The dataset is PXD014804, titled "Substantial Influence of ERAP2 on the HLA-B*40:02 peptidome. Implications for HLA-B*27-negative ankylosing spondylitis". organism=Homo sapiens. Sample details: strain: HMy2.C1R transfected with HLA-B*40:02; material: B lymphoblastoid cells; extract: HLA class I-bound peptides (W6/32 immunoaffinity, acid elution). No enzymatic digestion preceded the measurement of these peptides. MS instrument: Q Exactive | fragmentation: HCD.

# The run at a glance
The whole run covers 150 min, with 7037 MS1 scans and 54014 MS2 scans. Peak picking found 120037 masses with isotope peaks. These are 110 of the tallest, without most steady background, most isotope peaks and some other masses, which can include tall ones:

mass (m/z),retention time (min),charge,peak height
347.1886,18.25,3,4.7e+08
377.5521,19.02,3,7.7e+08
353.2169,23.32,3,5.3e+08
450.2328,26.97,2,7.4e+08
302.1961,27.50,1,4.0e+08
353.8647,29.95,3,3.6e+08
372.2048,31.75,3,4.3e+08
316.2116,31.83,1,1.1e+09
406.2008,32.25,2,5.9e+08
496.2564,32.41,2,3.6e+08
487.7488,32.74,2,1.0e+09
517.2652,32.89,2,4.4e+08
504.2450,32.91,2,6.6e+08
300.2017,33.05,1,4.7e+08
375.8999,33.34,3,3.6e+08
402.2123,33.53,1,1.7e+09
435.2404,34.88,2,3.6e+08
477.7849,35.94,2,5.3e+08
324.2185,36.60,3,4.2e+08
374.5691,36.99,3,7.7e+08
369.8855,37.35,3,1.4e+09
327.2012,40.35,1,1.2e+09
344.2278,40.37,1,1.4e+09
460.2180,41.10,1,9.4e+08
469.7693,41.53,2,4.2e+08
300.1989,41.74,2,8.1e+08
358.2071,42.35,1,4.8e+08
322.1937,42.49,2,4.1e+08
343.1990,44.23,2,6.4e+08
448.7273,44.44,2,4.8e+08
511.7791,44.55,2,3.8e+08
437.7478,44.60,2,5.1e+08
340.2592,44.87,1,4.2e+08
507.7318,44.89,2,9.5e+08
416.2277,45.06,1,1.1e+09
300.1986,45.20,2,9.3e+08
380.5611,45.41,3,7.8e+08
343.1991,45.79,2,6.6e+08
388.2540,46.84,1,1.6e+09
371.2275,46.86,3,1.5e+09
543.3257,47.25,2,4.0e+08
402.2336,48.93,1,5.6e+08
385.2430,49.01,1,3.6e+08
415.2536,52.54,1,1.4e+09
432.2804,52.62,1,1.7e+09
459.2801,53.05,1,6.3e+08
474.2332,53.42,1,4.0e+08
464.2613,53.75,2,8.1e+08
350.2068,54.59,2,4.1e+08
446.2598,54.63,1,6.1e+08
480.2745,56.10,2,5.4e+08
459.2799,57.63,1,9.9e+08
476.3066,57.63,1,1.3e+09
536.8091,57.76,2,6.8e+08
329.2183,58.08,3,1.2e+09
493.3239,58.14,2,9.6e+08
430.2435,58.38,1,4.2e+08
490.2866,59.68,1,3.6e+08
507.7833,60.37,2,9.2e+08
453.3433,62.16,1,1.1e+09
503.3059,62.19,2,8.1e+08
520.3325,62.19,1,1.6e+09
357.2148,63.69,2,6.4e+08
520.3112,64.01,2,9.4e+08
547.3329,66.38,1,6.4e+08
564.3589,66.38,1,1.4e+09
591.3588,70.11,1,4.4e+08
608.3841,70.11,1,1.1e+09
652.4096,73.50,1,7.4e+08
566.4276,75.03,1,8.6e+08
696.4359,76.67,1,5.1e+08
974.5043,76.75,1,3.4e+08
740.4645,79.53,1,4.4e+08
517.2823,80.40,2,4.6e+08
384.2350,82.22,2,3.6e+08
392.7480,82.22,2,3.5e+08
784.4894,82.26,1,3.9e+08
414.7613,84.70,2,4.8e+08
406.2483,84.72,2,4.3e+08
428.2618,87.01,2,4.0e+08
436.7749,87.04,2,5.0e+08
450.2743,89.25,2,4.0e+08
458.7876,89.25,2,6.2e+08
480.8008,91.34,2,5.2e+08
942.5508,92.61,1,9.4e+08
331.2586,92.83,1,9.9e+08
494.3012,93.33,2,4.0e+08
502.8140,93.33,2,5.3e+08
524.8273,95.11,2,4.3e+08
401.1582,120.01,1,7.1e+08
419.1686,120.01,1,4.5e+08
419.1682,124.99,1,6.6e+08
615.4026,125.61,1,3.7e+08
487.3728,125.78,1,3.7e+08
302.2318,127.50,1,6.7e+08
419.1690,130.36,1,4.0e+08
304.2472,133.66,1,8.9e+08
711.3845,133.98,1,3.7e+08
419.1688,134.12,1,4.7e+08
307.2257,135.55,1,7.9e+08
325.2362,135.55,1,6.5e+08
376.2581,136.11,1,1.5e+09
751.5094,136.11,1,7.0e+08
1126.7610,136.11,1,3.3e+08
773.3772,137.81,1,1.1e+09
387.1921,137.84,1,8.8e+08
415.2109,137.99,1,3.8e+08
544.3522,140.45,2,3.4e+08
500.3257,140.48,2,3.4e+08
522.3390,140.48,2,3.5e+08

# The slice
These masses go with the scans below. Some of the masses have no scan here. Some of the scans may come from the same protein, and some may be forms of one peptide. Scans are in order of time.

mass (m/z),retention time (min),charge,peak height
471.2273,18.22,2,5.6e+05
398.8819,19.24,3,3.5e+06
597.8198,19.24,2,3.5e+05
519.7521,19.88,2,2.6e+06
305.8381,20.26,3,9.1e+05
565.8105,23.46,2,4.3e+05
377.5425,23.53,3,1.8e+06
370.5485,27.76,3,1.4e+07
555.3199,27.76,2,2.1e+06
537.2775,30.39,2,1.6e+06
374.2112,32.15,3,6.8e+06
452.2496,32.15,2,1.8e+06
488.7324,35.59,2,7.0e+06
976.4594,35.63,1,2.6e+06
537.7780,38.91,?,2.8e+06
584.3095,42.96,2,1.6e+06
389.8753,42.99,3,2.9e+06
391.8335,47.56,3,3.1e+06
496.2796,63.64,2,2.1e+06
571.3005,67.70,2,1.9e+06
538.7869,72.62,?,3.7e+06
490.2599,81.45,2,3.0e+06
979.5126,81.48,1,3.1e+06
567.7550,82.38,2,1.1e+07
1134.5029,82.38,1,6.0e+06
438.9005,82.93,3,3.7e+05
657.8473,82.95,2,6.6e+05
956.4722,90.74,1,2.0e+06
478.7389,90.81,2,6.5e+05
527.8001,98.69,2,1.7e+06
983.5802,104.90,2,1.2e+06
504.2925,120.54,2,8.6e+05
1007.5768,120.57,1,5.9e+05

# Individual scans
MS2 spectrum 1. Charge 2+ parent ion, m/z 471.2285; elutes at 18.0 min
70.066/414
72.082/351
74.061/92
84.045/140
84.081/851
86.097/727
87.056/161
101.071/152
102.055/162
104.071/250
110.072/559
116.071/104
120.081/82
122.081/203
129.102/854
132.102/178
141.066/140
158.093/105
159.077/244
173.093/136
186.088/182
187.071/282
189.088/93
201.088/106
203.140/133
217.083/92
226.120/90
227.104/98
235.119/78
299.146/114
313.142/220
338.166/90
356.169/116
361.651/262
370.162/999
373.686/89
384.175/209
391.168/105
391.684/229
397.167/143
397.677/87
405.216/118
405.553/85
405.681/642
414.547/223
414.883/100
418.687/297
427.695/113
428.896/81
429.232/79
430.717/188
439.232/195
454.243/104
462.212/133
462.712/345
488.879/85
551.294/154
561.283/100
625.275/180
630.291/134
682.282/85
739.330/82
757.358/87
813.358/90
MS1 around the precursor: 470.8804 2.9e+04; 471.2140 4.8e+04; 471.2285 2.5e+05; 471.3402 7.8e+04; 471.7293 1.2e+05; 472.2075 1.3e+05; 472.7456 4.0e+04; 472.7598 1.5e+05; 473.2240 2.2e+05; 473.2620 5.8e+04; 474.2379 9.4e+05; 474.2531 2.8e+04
Matches:
- KDM[Oxidation]PHNAL (0.99)
Annotation:
- 70.066: immonium P
- 84.081: immonium K-NH3
- 86.097: immonium L/I
- 87.056: immonium N
- 110.072: immonium H
- 132.102: y1
- 158.093: internal-NA-CO
- 186.088: internal-NA
- 203.140: y2
- 226.120: b2-H2O
- 227.104: b2-NH3
- 235.119: internal-PH
- 313.142: b5 2+
- 361.651: b6-NH3 2+
- 370.162: b6 2+
- 391.168: b3
- 397.167: b7-NH3 2+
- 405.681: b7 2+
- 439.232: parent-CH4SO 2+
- 454.243: y4
- 462.712: parent-NH3 2+
- 551.294: y5
- 625.275: b5
- 739.330: b6
- 813.358: y7

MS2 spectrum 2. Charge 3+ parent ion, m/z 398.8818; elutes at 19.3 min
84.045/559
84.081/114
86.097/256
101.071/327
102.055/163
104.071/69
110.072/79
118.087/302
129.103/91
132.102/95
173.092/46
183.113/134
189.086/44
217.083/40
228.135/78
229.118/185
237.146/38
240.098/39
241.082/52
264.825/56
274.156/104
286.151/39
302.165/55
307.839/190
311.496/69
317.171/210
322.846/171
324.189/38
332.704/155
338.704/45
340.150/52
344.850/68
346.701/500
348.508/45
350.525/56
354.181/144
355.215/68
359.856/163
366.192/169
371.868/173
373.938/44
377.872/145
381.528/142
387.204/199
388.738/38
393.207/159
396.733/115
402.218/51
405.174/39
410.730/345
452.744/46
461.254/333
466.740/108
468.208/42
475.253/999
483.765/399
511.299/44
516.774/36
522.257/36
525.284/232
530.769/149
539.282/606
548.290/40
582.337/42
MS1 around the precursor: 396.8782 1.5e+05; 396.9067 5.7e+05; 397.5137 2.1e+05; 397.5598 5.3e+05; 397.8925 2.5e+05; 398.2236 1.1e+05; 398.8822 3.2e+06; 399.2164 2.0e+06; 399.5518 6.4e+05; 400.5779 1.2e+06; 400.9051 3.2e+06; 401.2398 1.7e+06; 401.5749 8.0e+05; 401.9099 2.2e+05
Matches:
- RERLHQEQV (0.99)
Annotation:
- 84.045: immonium E-H2O
- 86.097: immonium L/I
- 101.071: immonium Q
- 102.055: immonium E
- 110.072: immonium H
- 118.087: y1
- 228.135: y2-H2O
- 229.118: y2-NH3
- 286.151: b2
- 346.701: b5 2+
- 393.207: parent-NH3 3+
- 402.218: b6-NH3 2+
- 410.730: b6 2+
- 466.740: b7-NH3 2+
- 475.253: b7 2+
- 530.769: b8-NH3 2+
- 539.282: b8 2+

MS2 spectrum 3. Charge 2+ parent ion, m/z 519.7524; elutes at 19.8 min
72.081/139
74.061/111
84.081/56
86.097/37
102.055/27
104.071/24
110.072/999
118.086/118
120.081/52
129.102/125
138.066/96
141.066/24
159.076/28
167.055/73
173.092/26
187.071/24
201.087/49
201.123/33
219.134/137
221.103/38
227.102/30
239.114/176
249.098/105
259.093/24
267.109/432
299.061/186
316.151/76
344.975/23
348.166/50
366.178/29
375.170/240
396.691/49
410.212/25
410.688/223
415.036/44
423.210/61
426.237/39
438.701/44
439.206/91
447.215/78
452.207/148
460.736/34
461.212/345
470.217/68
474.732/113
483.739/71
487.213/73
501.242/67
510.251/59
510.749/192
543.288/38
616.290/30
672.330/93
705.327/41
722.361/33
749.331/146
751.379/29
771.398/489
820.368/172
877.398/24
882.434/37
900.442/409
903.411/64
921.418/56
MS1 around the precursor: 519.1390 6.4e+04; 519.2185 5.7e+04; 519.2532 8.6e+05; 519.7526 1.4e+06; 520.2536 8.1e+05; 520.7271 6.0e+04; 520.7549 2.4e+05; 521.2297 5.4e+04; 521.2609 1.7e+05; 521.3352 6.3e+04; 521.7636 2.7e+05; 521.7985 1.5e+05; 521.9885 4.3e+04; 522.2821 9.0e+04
Matches:
- HERPGGDATV (0.99)
Annotation:
- 72.081: immonium V
- 74.061: immonium T
- 102.055: immonium E
- 110.072: immonium H
- 118.086: y1
- 159.076: internal-DA-CO
- 173.092: internal-AT
- 187.071: internal-DA
- 201.123: y2-H2O
- 219.134: y2
- 239.114: a2
- 249.098: b2-H2O
- 267.109: b2
- 375.170: b7 2+
- 410.688: b8 2+
- 423.210: b3
- 452.207: b9-H2O 2+
- 461.212: b9 2+
- 510.749: parent-H2O 2+
- 616.290: y7
- 749.331: b7
- 820.368: b8
- 903.411: b9-H2O
- 921.418: b9

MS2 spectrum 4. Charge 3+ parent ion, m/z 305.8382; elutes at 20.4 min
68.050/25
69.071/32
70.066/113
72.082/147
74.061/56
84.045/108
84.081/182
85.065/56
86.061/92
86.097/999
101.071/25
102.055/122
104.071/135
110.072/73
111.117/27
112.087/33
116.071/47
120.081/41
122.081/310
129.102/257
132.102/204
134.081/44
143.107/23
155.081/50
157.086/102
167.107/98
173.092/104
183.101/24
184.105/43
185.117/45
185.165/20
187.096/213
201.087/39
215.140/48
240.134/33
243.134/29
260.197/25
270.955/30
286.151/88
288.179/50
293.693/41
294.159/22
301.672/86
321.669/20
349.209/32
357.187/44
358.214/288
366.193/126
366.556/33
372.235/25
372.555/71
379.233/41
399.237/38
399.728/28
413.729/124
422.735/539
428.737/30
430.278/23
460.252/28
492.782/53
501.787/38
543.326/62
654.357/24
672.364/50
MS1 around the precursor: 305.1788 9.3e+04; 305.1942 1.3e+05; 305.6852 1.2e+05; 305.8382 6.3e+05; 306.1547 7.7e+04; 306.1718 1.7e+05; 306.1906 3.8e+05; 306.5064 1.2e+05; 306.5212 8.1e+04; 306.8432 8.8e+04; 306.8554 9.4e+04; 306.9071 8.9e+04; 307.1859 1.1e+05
Matches:
- AEERARAL (0.75)
- AEERRALA (0.15)
- another sequence or form (0.10)
More than one sequence is compatible with the scan.
Annotation for the first candidate:
- 84.045: immonium E-H2O
- 86.097: immonium L/I
- 102.055: immonium E
- 112.087: immonium R-NH3
- 132.102: y1
- 173.092: a2
- 201.087: b2
- 286.151: internal-ER
- 293.693: y5 2+
- 349.209: y6-H2O 2+
- 357.187: b6 2+
- 358.214: y6 2+
- 413.729: y7-H2O 2+
- 422.735: y7 2+
- 430.278: y4

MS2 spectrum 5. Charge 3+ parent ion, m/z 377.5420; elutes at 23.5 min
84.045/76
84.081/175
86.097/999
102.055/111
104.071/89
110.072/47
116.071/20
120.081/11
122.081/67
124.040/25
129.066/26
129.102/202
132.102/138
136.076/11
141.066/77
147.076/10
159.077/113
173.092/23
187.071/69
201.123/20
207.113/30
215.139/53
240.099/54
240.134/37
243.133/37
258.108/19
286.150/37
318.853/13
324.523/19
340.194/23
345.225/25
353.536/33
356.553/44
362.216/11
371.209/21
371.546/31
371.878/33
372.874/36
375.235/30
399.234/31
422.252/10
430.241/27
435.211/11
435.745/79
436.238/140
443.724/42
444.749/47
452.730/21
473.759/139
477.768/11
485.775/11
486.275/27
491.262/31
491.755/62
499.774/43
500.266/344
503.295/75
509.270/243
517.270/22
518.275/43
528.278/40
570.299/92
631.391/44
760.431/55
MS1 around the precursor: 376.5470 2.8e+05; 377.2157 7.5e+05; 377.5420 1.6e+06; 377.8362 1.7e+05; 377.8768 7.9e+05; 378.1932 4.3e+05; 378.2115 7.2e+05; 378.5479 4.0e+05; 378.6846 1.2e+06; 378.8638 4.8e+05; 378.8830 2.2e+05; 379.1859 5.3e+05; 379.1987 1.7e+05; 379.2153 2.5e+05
Matches:
- IEQEKQRSL (0.99)
Annotation:
- 84.045: immonium E-H2O
- 84.081: immonium K-NH3
- 86.097: immonium L/I
- 102.055: immonium E
- 132.102: y1
- 201.123: y2-H2O
- 215.139: a2
- 240.099: internal-EQ-H2O
- 243.133: b2
- 258.108: internal-EQ
- 375.235: y3
- 435.745: y7-H2O 2+
- 436.238: y7-NH3 2+
- 444.749: y7 2+
- 491.262: b8-H2O 2+
- 491.755: b8-NH3 2+
- 500.266: b8 2+
- 503.295: y4
- 509.270: y8 2+
- 631.391: y5
- 760.431: y6

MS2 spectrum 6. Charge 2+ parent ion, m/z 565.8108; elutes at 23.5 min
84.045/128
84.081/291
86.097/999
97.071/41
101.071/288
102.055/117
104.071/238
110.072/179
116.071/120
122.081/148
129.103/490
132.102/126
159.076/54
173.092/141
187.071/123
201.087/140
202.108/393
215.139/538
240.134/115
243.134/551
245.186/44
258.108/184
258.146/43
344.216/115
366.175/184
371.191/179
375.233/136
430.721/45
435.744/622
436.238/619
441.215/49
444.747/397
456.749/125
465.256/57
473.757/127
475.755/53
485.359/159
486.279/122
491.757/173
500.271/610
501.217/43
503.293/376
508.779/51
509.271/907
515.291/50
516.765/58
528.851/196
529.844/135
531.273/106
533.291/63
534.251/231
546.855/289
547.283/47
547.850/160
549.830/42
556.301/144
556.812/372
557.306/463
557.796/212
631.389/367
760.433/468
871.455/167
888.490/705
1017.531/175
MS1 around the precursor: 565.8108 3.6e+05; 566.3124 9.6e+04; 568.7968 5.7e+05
The same neutral mass as scan 5, at another charge and at about the same time. Shared peaks include that scan's b2, y1, y3, y4, y5, y6, y7 2+ and y8 2+.
Matches:
- IEQEKQRSL (0.98)
Annotation:
- 84.045: immonium E-H2O
- 84.081: immonium K-NH3
- 86.097: immonium L/I
- 101.071: immonium Q
- 102.055: immonium E
- 132.102: y1
- 215.139: a2
- 240.134: internal-EK-H2O
- 243.134: b2
- 258.108: internal-EQ
- 258.146: internal-EK
- 371.191: b3
- 375.233: y3
- 435.744: y7-H2O 2+
- 436.238: y7-NH3 2+
- 444.747: y7 2+
- 456.749: b7 2+
- 491.757: b8-NH3 2+
- 503.293: y4
- 509.271: y8 2+
- 556.812: parent-H2O 2+
- 631.389: y5
- 760.433: y6
- 871.455: y7-NH3
- 888.490: y7
- 1017.531: y8

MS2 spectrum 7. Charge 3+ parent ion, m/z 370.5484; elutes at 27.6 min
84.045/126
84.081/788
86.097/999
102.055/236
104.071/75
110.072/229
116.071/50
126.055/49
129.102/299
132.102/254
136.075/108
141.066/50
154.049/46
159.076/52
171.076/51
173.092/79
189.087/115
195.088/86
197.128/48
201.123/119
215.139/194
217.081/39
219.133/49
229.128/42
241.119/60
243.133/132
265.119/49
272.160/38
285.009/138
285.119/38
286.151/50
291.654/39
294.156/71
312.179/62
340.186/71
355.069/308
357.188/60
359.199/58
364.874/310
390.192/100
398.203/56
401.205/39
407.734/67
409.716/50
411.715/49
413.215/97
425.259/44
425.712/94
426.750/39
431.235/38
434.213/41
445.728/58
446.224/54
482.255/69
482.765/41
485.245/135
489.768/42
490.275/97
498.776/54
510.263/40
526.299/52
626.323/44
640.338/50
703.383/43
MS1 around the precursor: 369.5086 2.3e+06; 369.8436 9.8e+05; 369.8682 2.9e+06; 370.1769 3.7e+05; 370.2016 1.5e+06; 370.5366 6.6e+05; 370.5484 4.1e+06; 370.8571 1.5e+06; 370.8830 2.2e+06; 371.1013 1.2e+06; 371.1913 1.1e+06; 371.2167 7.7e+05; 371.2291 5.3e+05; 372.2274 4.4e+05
Matches:
- KEVLNKHEL (0.99)
Annotation:
- 84.045: immonium E-H2O
- 84.081: immonium K-NH3
- 86.097: immonium L/I
- 102.055: immonium E
- 110.072: immonium H
- 132.102: y1
- 241.119: b2-NH3
- 243.133: y2-H2O
- 340.186: b3-NH3
- 364.874: parent-NH3 3+
- 398.203: y3
- 426.750: y7 2+
- 482.765: y8-NH3 2+
- 489.768: b8 2+
- 526.299: y4
- 640.338: y5

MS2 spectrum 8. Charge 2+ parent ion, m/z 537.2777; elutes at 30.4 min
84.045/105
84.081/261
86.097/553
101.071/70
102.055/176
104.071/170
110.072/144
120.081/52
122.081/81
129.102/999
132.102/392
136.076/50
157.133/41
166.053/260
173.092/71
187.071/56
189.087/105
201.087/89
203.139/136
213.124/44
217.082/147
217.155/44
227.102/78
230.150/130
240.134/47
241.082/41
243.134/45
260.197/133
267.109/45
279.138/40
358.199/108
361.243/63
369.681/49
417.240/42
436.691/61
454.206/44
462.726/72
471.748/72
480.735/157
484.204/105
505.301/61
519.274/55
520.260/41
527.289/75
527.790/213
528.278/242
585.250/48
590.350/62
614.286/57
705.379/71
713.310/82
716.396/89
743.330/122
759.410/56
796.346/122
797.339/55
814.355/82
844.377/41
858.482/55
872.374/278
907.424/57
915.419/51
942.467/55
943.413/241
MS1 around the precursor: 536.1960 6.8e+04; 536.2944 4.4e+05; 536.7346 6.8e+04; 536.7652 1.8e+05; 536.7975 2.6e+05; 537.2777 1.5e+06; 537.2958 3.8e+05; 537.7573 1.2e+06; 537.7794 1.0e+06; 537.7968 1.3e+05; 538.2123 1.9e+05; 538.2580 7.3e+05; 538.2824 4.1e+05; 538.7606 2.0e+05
Matches:
- [Gln->pyro-Glu]-QEKDTQTKL (0.99)
Annotation:
- 84.045: a1
- 84.081: immonium K-NH3
- 86.097: immonium L/I
- 101.071: immonium Q
- 102.055: immonium E
- 132.102: y1
- 241.082: b2
- 260.197: y2
- 361.243: y3
- 417.240: y7 2+
- 462.726: b8-H2O 2+
- 484.204: b4
- 528.278: parent-H2O 2+
- 585.250: b5
- 590.350: y5
- 705.379: y6
- 713.310: b6
- 796.346: b7-H2O
- 797.339: b7-NH3
- 814.355: b7

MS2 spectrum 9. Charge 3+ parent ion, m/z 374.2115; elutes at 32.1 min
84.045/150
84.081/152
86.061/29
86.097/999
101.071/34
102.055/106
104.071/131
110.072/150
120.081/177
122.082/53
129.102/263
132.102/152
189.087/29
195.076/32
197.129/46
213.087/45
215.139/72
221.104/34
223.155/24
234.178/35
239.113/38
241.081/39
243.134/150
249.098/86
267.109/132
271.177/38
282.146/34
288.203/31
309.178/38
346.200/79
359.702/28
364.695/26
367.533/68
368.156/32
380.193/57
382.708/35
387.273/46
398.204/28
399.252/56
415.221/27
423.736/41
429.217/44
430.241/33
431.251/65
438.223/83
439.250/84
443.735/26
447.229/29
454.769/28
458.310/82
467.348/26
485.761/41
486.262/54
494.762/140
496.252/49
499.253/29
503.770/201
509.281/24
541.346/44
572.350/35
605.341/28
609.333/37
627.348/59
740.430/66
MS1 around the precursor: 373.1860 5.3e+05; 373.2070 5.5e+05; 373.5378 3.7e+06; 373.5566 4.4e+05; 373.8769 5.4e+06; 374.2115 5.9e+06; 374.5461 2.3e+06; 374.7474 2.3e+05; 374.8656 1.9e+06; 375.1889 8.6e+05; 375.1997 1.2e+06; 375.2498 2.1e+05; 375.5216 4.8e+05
Matches: not identified

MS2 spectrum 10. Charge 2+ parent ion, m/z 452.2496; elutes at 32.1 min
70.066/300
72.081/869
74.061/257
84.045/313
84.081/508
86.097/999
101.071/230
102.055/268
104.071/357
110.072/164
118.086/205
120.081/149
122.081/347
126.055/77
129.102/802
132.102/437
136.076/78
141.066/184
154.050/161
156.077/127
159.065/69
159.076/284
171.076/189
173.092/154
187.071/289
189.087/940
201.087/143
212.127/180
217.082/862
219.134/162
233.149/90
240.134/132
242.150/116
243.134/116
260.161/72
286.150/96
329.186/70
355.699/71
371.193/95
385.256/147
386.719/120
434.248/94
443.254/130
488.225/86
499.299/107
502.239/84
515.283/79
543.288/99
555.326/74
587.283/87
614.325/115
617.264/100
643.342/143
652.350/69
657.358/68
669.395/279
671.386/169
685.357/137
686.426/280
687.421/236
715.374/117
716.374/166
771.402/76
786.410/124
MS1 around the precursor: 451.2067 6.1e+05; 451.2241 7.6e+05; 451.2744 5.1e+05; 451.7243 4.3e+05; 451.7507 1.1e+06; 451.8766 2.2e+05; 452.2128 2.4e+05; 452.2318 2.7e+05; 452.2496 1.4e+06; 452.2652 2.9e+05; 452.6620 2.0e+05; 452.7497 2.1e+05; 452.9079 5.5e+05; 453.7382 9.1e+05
Matches:
- SELRQATV (0.90)
Annotation:
- 72.081: immonium V
- 74.061: immonium T
- 84.045: immonium E-H2O
- 86.097: immonium L/I
- 101.071: immonium Q
- 102.055: immonium E
- 118.086: y1
- 189.087: a2
- 217.082: b2
- 219.134: y2
- 614.325: b5
- 685.357: b6
- 687.421: y6
- 786.410: b7

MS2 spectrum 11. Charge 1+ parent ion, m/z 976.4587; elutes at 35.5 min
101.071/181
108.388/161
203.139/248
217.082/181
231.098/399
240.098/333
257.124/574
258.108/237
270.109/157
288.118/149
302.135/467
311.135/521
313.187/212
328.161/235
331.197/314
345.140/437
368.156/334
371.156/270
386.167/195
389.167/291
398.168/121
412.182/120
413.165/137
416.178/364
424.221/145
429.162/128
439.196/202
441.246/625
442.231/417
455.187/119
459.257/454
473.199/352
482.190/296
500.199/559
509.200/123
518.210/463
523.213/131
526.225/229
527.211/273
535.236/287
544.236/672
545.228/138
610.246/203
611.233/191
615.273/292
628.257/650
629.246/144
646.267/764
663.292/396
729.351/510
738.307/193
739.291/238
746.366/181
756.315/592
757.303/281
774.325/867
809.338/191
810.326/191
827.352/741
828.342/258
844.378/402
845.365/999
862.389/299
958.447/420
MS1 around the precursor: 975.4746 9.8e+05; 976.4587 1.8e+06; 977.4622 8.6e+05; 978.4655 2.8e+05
Matches:
- TEASEQQAL (0.99)
Annotation:
- 101.071: immonium Q
- 203.139: y2
- 217.082: internal-SE
- 231.098: b2
- 240.098: internal-EQ-H2O
- 257.124: internal-QQ
- 258.108: internal-EQ
- 270.109: internal-EAS-H2O
- 288.118: internal-EAS
- 302.135: b3
- 313.187: y3-H2O
- 328.161: internal-QQA
- 331.197: y3
- 345.140: internal-SEQ
- 368.156: internal-EQQ-H2O
- 371.156: b4-H2O
- 386.167: internal-EQQ
- 389.167: b4
- 416.178: internal-ASEQ
- 441.246: y4-H2O
- 442.231: y4-NH3
- 459.257: y4
- 473.199: internal-SEQQ
- 500.199: b5-H2O
- 518.210: b5
- 628.257: b6-H2O
- 629.246: b6-NH3
- 646.267: b6
- 746.366: y7
- 756.315: b7-H2O
- 757.303: b7-NH3
- 774.325: b7
- 827.352: b8-H2O
- 828.342: b8-NH3
- 845.365: b8
- 958.447: parent-H2O

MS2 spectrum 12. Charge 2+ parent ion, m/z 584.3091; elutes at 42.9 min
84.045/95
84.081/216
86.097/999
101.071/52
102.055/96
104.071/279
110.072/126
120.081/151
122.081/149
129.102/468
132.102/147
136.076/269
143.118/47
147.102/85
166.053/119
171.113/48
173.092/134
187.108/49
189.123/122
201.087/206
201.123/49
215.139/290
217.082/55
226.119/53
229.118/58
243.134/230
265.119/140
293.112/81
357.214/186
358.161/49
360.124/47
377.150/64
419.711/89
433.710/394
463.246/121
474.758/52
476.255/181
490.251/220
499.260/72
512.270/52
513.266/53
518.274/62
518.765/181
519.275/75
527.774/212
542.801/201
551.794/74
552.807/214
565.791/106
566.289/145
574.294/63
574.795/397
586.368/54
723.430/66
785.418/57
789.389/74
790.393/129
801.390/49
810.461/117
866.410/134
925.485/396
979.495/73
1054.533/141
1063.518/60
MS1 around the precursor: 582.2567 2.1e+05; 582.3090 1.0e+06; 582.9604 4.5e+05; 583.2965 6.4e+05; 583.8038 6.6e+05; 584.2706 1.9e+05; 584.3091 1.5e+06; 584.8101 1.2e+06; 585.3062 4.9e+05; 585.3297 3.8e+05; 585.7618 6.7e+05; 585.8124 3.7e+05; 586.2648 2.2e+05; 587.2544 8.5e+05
Matches:
- IEDSHRGAIGL (0.99)
Annotation:
- 84.045: immonium E-H2O
- 86.097: immonium L/I
- 102.055: immonium E
- 110.072: immonium H
- 132.102: y1
- 171.113: y2-H2O
- 189.123: y2
- 215.139: a2
- 243.134: b2
- 358.161: b3
- 433.710: b8 2+
- 463.246: y9 2+
- 490.251: b9 2+
- 518.765: b10 2+
- 527.774: y10 2+
- 586.368: y6
- 723.430: y7
- 810.461: y8
- 866.410: b8
- 925.485: y9
- 979.495: b9
- 1054.533: y10

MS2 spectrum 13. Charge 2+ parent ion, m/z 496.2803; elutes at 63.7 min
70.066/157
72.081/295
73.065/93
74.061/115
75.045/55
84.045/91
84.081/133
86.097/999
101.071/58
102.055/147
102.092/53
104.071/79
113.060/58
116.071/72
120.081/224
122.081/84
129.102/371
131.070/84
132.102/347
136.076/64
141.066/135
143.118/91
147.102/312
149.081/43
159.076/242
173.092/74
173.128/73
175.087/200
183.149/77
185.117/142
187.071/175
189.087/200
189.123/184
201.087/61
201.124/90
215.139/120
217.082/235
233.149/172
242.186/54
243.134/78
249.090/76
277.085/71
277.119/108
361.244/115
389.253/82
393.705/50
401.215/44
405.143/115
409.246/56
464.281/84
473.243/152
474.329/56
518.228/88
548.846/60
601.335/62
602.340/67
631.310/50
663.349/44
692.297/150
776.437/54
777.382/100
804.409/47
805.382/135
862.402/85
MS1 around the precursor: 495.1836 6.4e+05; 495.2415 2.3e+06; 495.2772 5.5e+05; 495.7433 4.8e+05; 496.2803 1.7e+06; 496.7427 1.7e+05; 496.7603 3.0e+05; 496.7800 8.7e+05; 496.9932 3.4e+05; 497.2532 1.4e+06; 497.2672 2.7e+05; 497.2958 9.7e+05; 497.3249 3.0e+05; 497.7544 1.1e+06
Matches:
- M[Oxidation]EQLLKTL (0.98)
Annotation:
- 74.061: immonium T
- 84.045: immonium E-H2O
- 84.081: immonium K-NH3
- 86.097: immonium L/I
- 101.071: immonium Q
- 102.055: immonium E
- 132.102: y1
- 215.139: y2-H2O
- 233.149: y2
- 249.090: a2
- 277.085: b2
- 361.244: y3
- 405.143: b3
- 464.281: parent-CH4SO 2+
- 474.329: y4
- 518.228: b4
- 631.310: b5

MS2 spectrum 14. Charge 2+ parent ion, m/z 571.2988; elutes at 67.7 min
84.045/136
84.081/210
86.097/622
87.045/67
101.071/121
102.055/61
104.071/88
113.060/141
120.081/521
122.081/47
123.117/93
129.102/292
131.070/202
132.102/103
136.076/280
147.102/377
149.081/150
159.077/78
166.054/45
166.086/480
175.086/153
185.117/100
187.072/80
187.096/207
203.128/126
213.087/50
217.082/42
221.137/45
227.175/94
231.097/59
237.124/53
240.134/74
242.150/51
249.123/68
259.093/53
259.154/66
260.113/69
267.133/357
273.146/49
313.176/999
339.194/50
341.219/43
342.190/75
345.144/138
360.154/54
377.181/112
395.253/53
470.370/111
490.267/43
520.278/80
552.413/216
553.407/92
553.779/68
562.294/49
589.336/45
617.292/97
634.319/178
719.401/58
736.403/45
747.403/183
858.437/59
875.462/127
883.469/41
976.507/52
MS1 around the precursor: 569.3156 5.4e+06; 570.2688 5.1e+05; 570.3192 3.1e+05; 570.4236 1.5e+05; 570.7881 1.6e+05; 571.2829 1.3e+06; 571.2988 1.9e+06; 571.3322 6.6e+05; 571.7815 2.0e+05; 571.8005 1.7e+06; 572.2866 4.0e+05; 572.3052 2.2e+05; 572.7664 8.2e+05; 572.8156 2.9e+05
Matches:
- KEYVNIQTF (0.99)
Annotation:
- 84.045: immonium E-H2O
- 84.081: immonium K-NH3
- 86.097: immonium L/I
- 101.071: immonium Q
- 102.055: immonium E
- 120.081: immonium F
- 136.076: immonium Y
- 166.086: y1
- 240.134: b2-H2O
- 249.123: y2-H2O
- 267.133: y2
- 377.181: y3-H2O
- 490.267: y4-H2O
- 520.278: b4
- 562.294: parent-H2O 2+
- 617.292: b5-NH3
- 634.319: b5
- 747.403: b6
- 858.437: b7-NH3
- 875.462: b7
- 976.507: b8

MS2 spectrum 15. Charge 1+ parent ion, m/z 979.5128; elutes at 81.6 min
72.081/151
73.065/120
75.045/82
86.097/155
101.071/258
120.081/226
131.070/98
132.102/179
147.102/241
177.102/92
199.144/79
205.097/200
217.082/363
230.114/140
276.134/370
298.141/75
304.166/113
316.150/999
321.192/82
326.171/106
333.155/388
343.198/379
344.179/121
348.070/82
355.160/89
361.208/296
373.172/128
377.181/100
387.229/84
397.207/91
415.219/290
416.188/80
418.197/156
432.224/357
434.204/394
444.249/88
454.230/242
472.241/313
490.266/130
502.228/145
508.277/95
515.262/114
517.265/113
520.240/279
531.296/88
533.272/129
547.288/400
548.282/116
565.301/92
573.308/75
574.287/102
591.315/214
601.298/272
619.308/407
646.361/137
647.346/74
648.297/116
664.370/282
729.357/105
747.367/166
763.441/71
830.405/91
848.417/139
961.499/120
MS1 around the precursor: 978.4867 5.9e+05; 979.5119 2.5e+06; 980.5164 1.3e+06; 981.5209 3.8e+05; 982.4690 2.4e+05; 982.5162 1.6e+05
Matches:
- SEVVGFQTL (0.99)
Annotation:
- 72.081: immonium V
- 86.097: immonium L/I
- 101.071: immonium Q
- 120.081: immonium F
- 132.102: y1
- 177.102: internal-GF-CO
- 199.144: internal-VV
- 205.097: internal-GF
- 217.082: b2
- 230.114: internal-QT
- 276.134: internal-FQ
- 304.166: internal-VGF
- 316.150: b3
- 333.155: internal-GFQ
- 343.198: y3-H2O
- 361.208: y3
- 377.181: internal-FQT
- 397.207: b4-H2O
- 415.219: b4
- 432.224: internal-VGFQ
- 434.204: internal-GFQT
- 444.249: a5
- 454.230: b5-H2O
- 472.241: b5
- 490.266: y4-H2O
- 508.277: y4
- 547.288: y5-H2O
- 565.301: y5
- 591.315: a6
- 601.298: b6-H2O
- 619.308: b6
- 646.361: y6-H2O
- 647.346: y6-NH3
- 664.370: y6
- 729.357: b7-H2O
- 747.367: b7
- 763.441: y7
- 830.405: b8-H2O
- 848.417: b8
- 961.499: parent-H2O

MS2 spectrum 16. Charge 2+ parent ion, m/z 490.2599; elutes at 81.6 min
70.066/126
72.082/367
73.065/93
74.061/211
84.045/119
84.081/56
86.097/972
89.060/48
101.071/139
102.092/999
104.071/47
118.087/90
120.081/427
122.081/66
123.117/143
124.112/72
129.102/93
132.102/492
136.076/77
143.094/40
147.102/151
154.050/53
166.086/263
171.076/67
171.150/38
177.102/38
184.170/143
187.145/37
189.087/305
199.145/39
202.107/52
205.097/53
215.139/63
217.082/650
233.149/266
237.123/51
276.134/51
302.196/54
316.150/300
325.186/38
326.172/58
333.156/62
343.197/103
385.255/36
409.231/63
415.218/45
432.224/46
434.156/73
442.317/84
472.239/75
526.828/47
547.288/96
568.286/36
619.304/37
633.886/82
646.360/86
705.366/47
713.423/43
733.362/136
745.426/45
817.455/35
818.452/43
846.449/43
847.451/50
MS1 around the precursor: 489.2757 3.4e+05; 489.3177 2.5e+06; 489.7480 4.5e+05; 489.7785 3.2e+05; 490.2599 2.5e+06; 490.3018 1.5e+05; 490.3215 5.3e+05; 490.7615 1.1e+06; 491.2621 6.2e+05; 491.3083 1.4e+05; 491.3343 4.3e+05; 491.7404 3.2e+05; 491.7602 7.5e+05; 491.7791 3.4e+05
The same neutral mass as scan 15, at another charge and at about the same time. Recurring here: scan 15's b2, b3, b4, b5, b6 and y1.
Matches:
- SEVVGFQTL (0.99)
Annotation:
- 72.082: immonium V
- 74.061: immonium T
- 84.045: immonium E-H2O
- 86.097: immonium L/I
- 101.071: immonium Q
- 120.081: immonium F
- 132.102: y1
- 171.150: internal-VV-CO
- 177.102: internal-GF-CO
- 189.087: a2
- 199.145: internal-VV
- 205.097: internal-GF
- 215.139: y2-H2O
- 217.082: b2
- 233.149: y2
- 276.134: internal-FQ
- 316.150: b3
- 333.156: internal-GFQ
- 343.197: y3-H2O
- 415.218: b4
- 432.224: internal-VGFQ
- 472.239: b5
- 547.288: y5-H2O
- 619.304: b6
- 646.360: y6-H2O
- 745.426: y7-H2O

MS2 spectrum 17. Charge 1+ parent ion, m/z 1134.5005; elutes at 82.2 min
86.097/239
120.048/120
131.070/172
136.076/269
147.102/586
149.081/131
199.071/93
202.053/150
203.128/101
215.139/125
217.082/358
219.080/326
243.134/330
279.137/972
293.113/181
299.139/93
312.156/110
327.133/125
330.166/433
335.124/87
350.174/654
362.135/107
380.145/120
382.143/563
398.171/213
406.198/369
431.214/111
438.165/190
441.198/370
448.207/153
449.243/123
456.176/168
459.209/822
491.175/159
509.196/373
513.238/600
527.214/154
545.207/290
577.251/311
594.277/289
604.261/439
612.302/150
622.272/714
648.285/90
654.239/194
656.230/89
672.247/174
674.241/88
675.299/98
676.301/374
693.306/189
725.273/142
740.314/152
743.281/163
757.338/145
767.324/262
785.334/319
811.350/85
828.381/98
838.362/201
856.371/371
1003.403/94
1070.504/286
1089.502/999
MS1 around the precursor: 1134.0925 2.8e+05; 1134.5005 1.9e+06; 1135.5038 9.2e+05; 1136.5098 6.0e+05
Matches:
- SEIEYYAM[Oxidation]L (0.99)
Annotation:
- 86.097: immonium L/I
- 136.076: immonium Y
- 215.139: y2-CH4SO
- 217.082: b2
- 219.080: internal-AM[Oxidation]
- 243.134: internal-EI
- 279.137: y2
- 293.113: internal-EY
- 299.139: internal-YY-CO
- 327.133: internal-YY
- 330.166: b3
- 350.174: y3
- 382.143: internal-YAM[Oxidation]
- 398.171: internal-YYA
- 406.198: internal-IEY
- 431.214: a4
- 438.165: internal-EYY-H2O
- 441.198: b4-H2O
- 449.243: y4-CH4SO
- 456.176: internal-EYY
- 459.209: b4
- 513.238: y4
- 527.214: internal-EYYA
- 545.207: internal-YYAM[Oxidation]
- 594.277: a5
- 604.261: b5-H2O
- 612.302: y5-CH4SO
- 622.272: b5
- 676.301: y5
- 757.338: a6
- 767.324: b6-H2O
- 785.334: b6
- 828.381: a7
- 838.362: b7-H2O
- 856.371: b7
- 1003.403: b8
- 1070.504: parent-CH4SO

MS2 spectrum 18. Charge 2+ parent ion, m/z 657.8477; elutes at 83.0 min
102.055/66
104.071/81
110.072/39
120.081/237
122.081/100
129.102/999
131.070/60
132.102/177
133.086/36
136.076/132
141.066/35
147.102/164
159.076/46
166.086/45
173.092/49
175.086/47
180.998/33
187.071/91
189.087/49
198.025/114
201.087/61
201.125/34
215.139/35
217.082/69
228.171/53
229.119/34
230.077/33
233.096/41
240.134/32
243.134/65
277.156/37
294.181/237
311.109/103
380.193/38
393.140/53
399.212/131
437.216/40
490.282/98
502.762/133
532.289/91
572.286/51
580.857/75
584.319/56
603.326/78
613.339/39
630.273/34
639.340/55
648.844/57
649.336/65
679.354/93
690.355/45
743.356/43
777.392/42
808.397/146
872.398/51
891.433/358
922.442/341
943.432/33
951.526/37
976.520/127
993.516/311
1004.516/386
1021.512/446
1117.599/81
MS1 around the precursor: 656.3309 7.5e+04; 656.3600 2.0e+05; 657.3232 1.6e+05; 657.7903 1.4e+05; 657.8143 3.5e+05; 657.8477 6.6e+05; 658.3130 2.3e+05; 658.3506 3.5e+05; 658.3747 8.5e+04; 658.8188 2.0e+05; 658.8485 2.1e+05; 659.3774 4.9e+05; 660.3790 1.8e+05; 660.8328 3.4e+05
Matches:
- REFVFENVKF (0.99)
Annotation:
- 102.055: immonium E
- 120.081: immonium F
- 166.086: y1
- 277.156: y2-NH3
- 294.181: y2
- 532.289: b4
- 648.844: parent-H2O 2+
- 649.336: parent-NH3 2+
- 679.354: b5
- 808.397: b6
- 922.442: b7
- 993.516: a8
- 1021.512: b8

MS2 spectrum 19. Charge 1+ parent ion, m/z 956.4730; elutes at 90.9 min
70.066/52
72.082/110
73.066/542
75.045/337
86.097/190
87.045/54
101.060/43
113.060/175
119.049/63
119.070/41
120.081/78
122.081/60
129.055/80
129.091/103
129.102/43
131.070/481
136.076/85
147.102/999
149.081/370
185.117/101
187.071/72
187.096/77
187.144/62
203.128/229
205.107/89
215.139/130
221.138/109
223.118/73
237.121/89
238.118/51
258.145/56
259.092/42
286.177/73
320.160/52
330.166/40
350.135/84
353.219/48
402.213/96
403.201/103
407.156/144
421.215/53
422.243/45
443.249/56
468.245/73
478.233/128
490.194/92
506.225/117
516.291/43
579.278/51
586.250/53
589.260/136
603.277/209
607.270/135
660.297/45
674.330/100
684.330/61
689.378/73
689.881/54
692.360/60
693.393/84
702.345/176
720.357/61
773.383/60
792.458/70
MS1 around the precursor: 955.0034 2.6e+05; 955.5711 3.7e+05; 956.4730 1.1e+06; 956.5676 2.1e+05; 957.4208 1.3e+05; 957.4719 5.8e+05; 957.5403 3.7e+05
Matches:
- GEYGVTIAF (0.99)
Annotation:
- 72.082: immonium V
- 86.097: immonium L/I
- 120.081: immonium F
- 136.076: immonium Y
- 187.071: b2
- 237.121: y2
- 350.135: b3
- 407.156: b4
- 478.233: a5
- 506.225: b5
- 579.278: a6
- 589.260: b6-H2O
- 607.270: b6
- 692.360: a7
- 702.345: b7-H2O
- 720.357: b7
- 773.383: b8-H2O

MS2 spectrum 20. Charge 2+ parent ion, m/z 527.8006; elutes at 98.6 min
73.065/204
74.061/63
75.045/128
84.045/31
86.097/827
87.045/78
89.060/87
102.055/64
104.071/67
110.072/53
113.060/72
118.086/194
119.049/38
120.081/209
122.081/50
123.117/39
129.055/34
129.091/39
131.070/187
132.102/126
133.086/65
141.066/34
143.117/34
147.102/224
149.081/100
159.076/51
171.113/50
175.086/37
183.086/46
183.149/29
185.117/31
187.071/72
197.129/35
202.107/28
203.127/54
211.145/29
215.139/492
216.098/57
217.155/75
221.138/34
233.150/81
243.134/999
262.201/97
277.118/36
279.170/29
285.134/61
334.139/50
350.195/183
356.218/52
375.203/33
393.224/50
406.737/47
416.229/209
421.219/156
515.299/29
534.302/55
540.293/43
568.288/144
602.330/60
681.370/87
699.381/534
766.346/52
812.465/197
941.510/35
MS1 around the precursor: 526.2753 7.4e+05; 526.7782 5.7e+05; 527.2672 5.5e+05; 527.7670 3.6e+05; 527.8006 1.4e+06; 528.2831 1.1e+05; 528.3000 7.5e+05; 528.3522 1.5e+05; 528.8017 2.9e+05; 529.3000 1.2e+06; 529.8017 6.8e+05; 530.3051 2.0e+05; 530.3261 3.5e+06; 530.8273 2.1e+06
Matches:
- LELPSVHFL (0.99)
Annotation:
- 84.045: immonium E-H2O
- 86.097: immonium L/I
- 102.055: immonium E
- 110.072: immonium H
- 120.081: immonium F
- 132.102: y1
- 183.149: internal-LP-CO
- 211.145: internal-LP
- 215.139: a2
- 243.134: b2
- 279.170: y2
- 285.134: internal-HF
- 350.195: y6 2+
- 356.218: b3
- 406.737: y7 2+
- 416.229: y3
- 421.219: internal-PSVH
- 515.299: y4
- 568.288: internal-PSVHF
- 602.330: y5
- 681.370: y6-H2O
- 699.381: y6
- 812.465: y7
- 941.510: y8

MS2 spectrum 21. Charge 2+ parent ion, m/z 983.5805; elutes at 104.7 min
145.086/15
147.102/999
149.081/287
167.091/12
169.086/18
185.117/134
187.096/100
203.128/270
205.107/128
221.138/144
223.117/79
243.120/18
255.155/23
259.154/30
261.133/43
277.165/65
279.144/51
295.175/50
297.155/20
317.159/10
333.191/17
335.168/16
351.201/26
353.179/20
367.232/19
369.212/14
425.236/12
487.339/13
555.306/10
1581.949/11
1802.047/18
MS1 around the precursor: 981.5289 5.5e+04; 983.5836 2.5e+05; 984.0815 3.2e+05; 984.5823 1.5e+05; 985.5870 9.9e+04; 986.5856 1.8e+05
Matches: unassigned

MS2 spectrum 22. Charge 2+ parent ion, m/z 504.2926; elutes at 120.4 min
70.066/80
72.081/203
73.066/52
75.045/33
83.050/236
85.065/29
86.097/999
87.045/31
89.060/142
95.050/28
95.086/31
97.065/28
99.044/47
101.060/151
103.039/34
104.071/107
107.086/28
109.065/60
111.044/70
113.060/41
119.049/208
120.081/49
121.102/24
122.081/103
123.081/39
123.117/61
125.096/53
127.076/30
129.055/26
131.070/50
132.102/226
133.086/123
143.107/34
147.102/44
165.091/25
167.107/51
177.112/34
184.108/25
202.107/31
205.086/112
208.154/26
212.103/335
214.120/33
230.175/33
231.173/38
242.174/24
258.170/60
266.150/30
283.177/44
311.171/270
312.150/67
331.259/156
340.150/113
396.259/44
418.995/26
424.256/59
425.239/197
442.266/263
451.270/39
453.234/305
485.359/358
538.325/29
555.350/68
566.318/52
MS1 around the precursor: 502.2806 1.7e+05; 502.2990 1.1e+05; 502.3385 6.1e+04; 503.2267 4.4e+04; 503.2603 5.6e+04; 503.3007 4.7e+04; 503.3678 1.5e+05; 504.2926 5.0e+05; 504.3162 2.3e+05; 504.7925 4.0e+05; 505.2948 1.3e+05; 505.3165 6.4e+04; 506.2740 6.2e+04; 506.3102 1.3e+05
Matches:
- [Gln->pyro-Glu]-QDILIPNVL (0.98)
Annotation:
- 70.066: immonium P
- 72.081: immonium V
- 86.097: immonium L/I
- 132.102: y1
- 184.108: internal-PN-CO
- 212.103: internal-PN
- 214.120: internal-NV
- 231.173: y2
- 311.171: internal-PNV
- 340.150: b3
- 424.256: y4-H2O
- 425.239: y4-NH3
- 442.266: y4
- 453.234: b4
- 538.325: y5-NH3
- 555.350: y5
- 566.318: b5

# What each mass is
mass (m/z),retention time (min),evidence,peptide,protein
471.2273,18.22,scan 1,KDM[Oxidation]PHNAL,PTK2B
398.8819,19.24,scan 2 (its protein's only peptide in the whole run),RERLHQEQV,GBP5 (rests on one peptide)
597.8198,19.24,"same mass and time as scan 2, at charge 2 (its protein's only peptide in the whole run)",RERLHQEQV,GBP5 (rests on one peptide)
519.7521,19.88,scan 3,HERPGGDATV,MTHFD2 (or a close relative)
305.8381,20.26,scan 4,AEERARAL (uncertain),-
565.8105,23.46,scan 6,IEQEKQRSL,AKAP13
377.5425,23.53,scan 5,IEQEKQRSL,AKAP13
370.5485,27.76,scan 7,KEVLNKHEL,SNX29
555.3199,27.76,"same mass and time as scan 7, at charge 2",KEVLNKHEL,SNX29
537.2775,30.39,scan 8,[Gln->pyro-Glu]-QEKDTQTKL,VPS11
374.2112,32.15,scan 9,not assigned,-
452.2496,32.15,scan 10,SELRQATV,SNX29
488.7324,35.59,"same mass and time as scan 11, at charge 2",TEASEQQAL,NUP188
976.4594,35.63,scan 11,TEASEQQAL,NUP188
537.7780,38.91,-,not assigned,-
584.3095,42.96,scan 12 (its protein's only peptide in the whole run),IEDSHRGAIGL,TMEM179B (rests on one peptide)
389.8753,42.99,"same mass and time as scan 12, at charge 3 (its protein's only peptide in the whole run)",IEDSHRGAIGL,TMEM179B (rests on one peptide)
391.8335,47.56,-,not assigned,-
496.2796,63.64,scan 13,M[Oxidation]EQLLKTL,NUP188
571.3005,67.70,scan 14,KEYVNIQTF,OCRL
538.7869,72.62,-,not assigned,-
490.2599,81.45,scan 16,SEVVGFQTL,PPP1R15B
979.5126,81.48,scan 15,SEVVGFQTL,PPP1R15B
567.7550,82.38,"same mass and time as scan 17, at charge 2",SEIEYYAM[Oxidation]L,RPL30
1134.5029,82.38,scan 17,SEIEYYAM[Oxidation]L,RPL30
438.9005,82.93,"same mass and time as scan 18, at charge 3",REFVFENVKF,OCRL
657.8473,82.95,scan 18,REFVFENVKF,OCRL
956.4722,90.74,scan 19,GEYGVTIAF,NUP188
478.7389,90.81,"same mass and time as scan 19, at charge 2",GEYGVTIAF,NUP188
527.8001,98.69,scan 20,LELPSVHFL,VPS11
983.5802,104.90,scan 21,not assigned,-
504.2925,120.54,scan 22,[Gln->pyro-Glu]-QDILIPNVL,AKAP13
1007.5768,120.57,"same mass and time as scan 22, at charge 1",[Gln->pyro-Glu]-QDILIPNVL,AKAP13

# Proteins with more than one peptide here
- Scans 5, 6 and 22: 2 peptides of A-kinase anchor protein 13 (AKAP13, Q12802). These scans cover residues 1113-1121 and 2569-2577 of its 2813 residues.
- Scans 7 and 10: 2 peptides of Sorting nexin-29 (SNX29, Q8TEQ0). These scans cover residues 91-99 and 468-475 of its 813 residues.
- Scans 8 and 20: 2 peptides of Vacuolar protein sorting-associated protein 11 homolog (VPS11, Q9H270). These scans cover residues 353-361 and 829-837 of its 941 residues.
- Scans 11, 13 and 19: 3 peptides of Nucleoporin NUP188 (NUP188, Q5SRE5). These scans cover residues 675-683, 1404-1411 and 1539-1547 of its 1749 residues.
- Scans 14 and 18: 2 peptides of Inositol polyphosphate 5-phosphatase OCRL (OCRL, Q01968). These scans cover residues 232-240 and 570-579 of its 901 residues.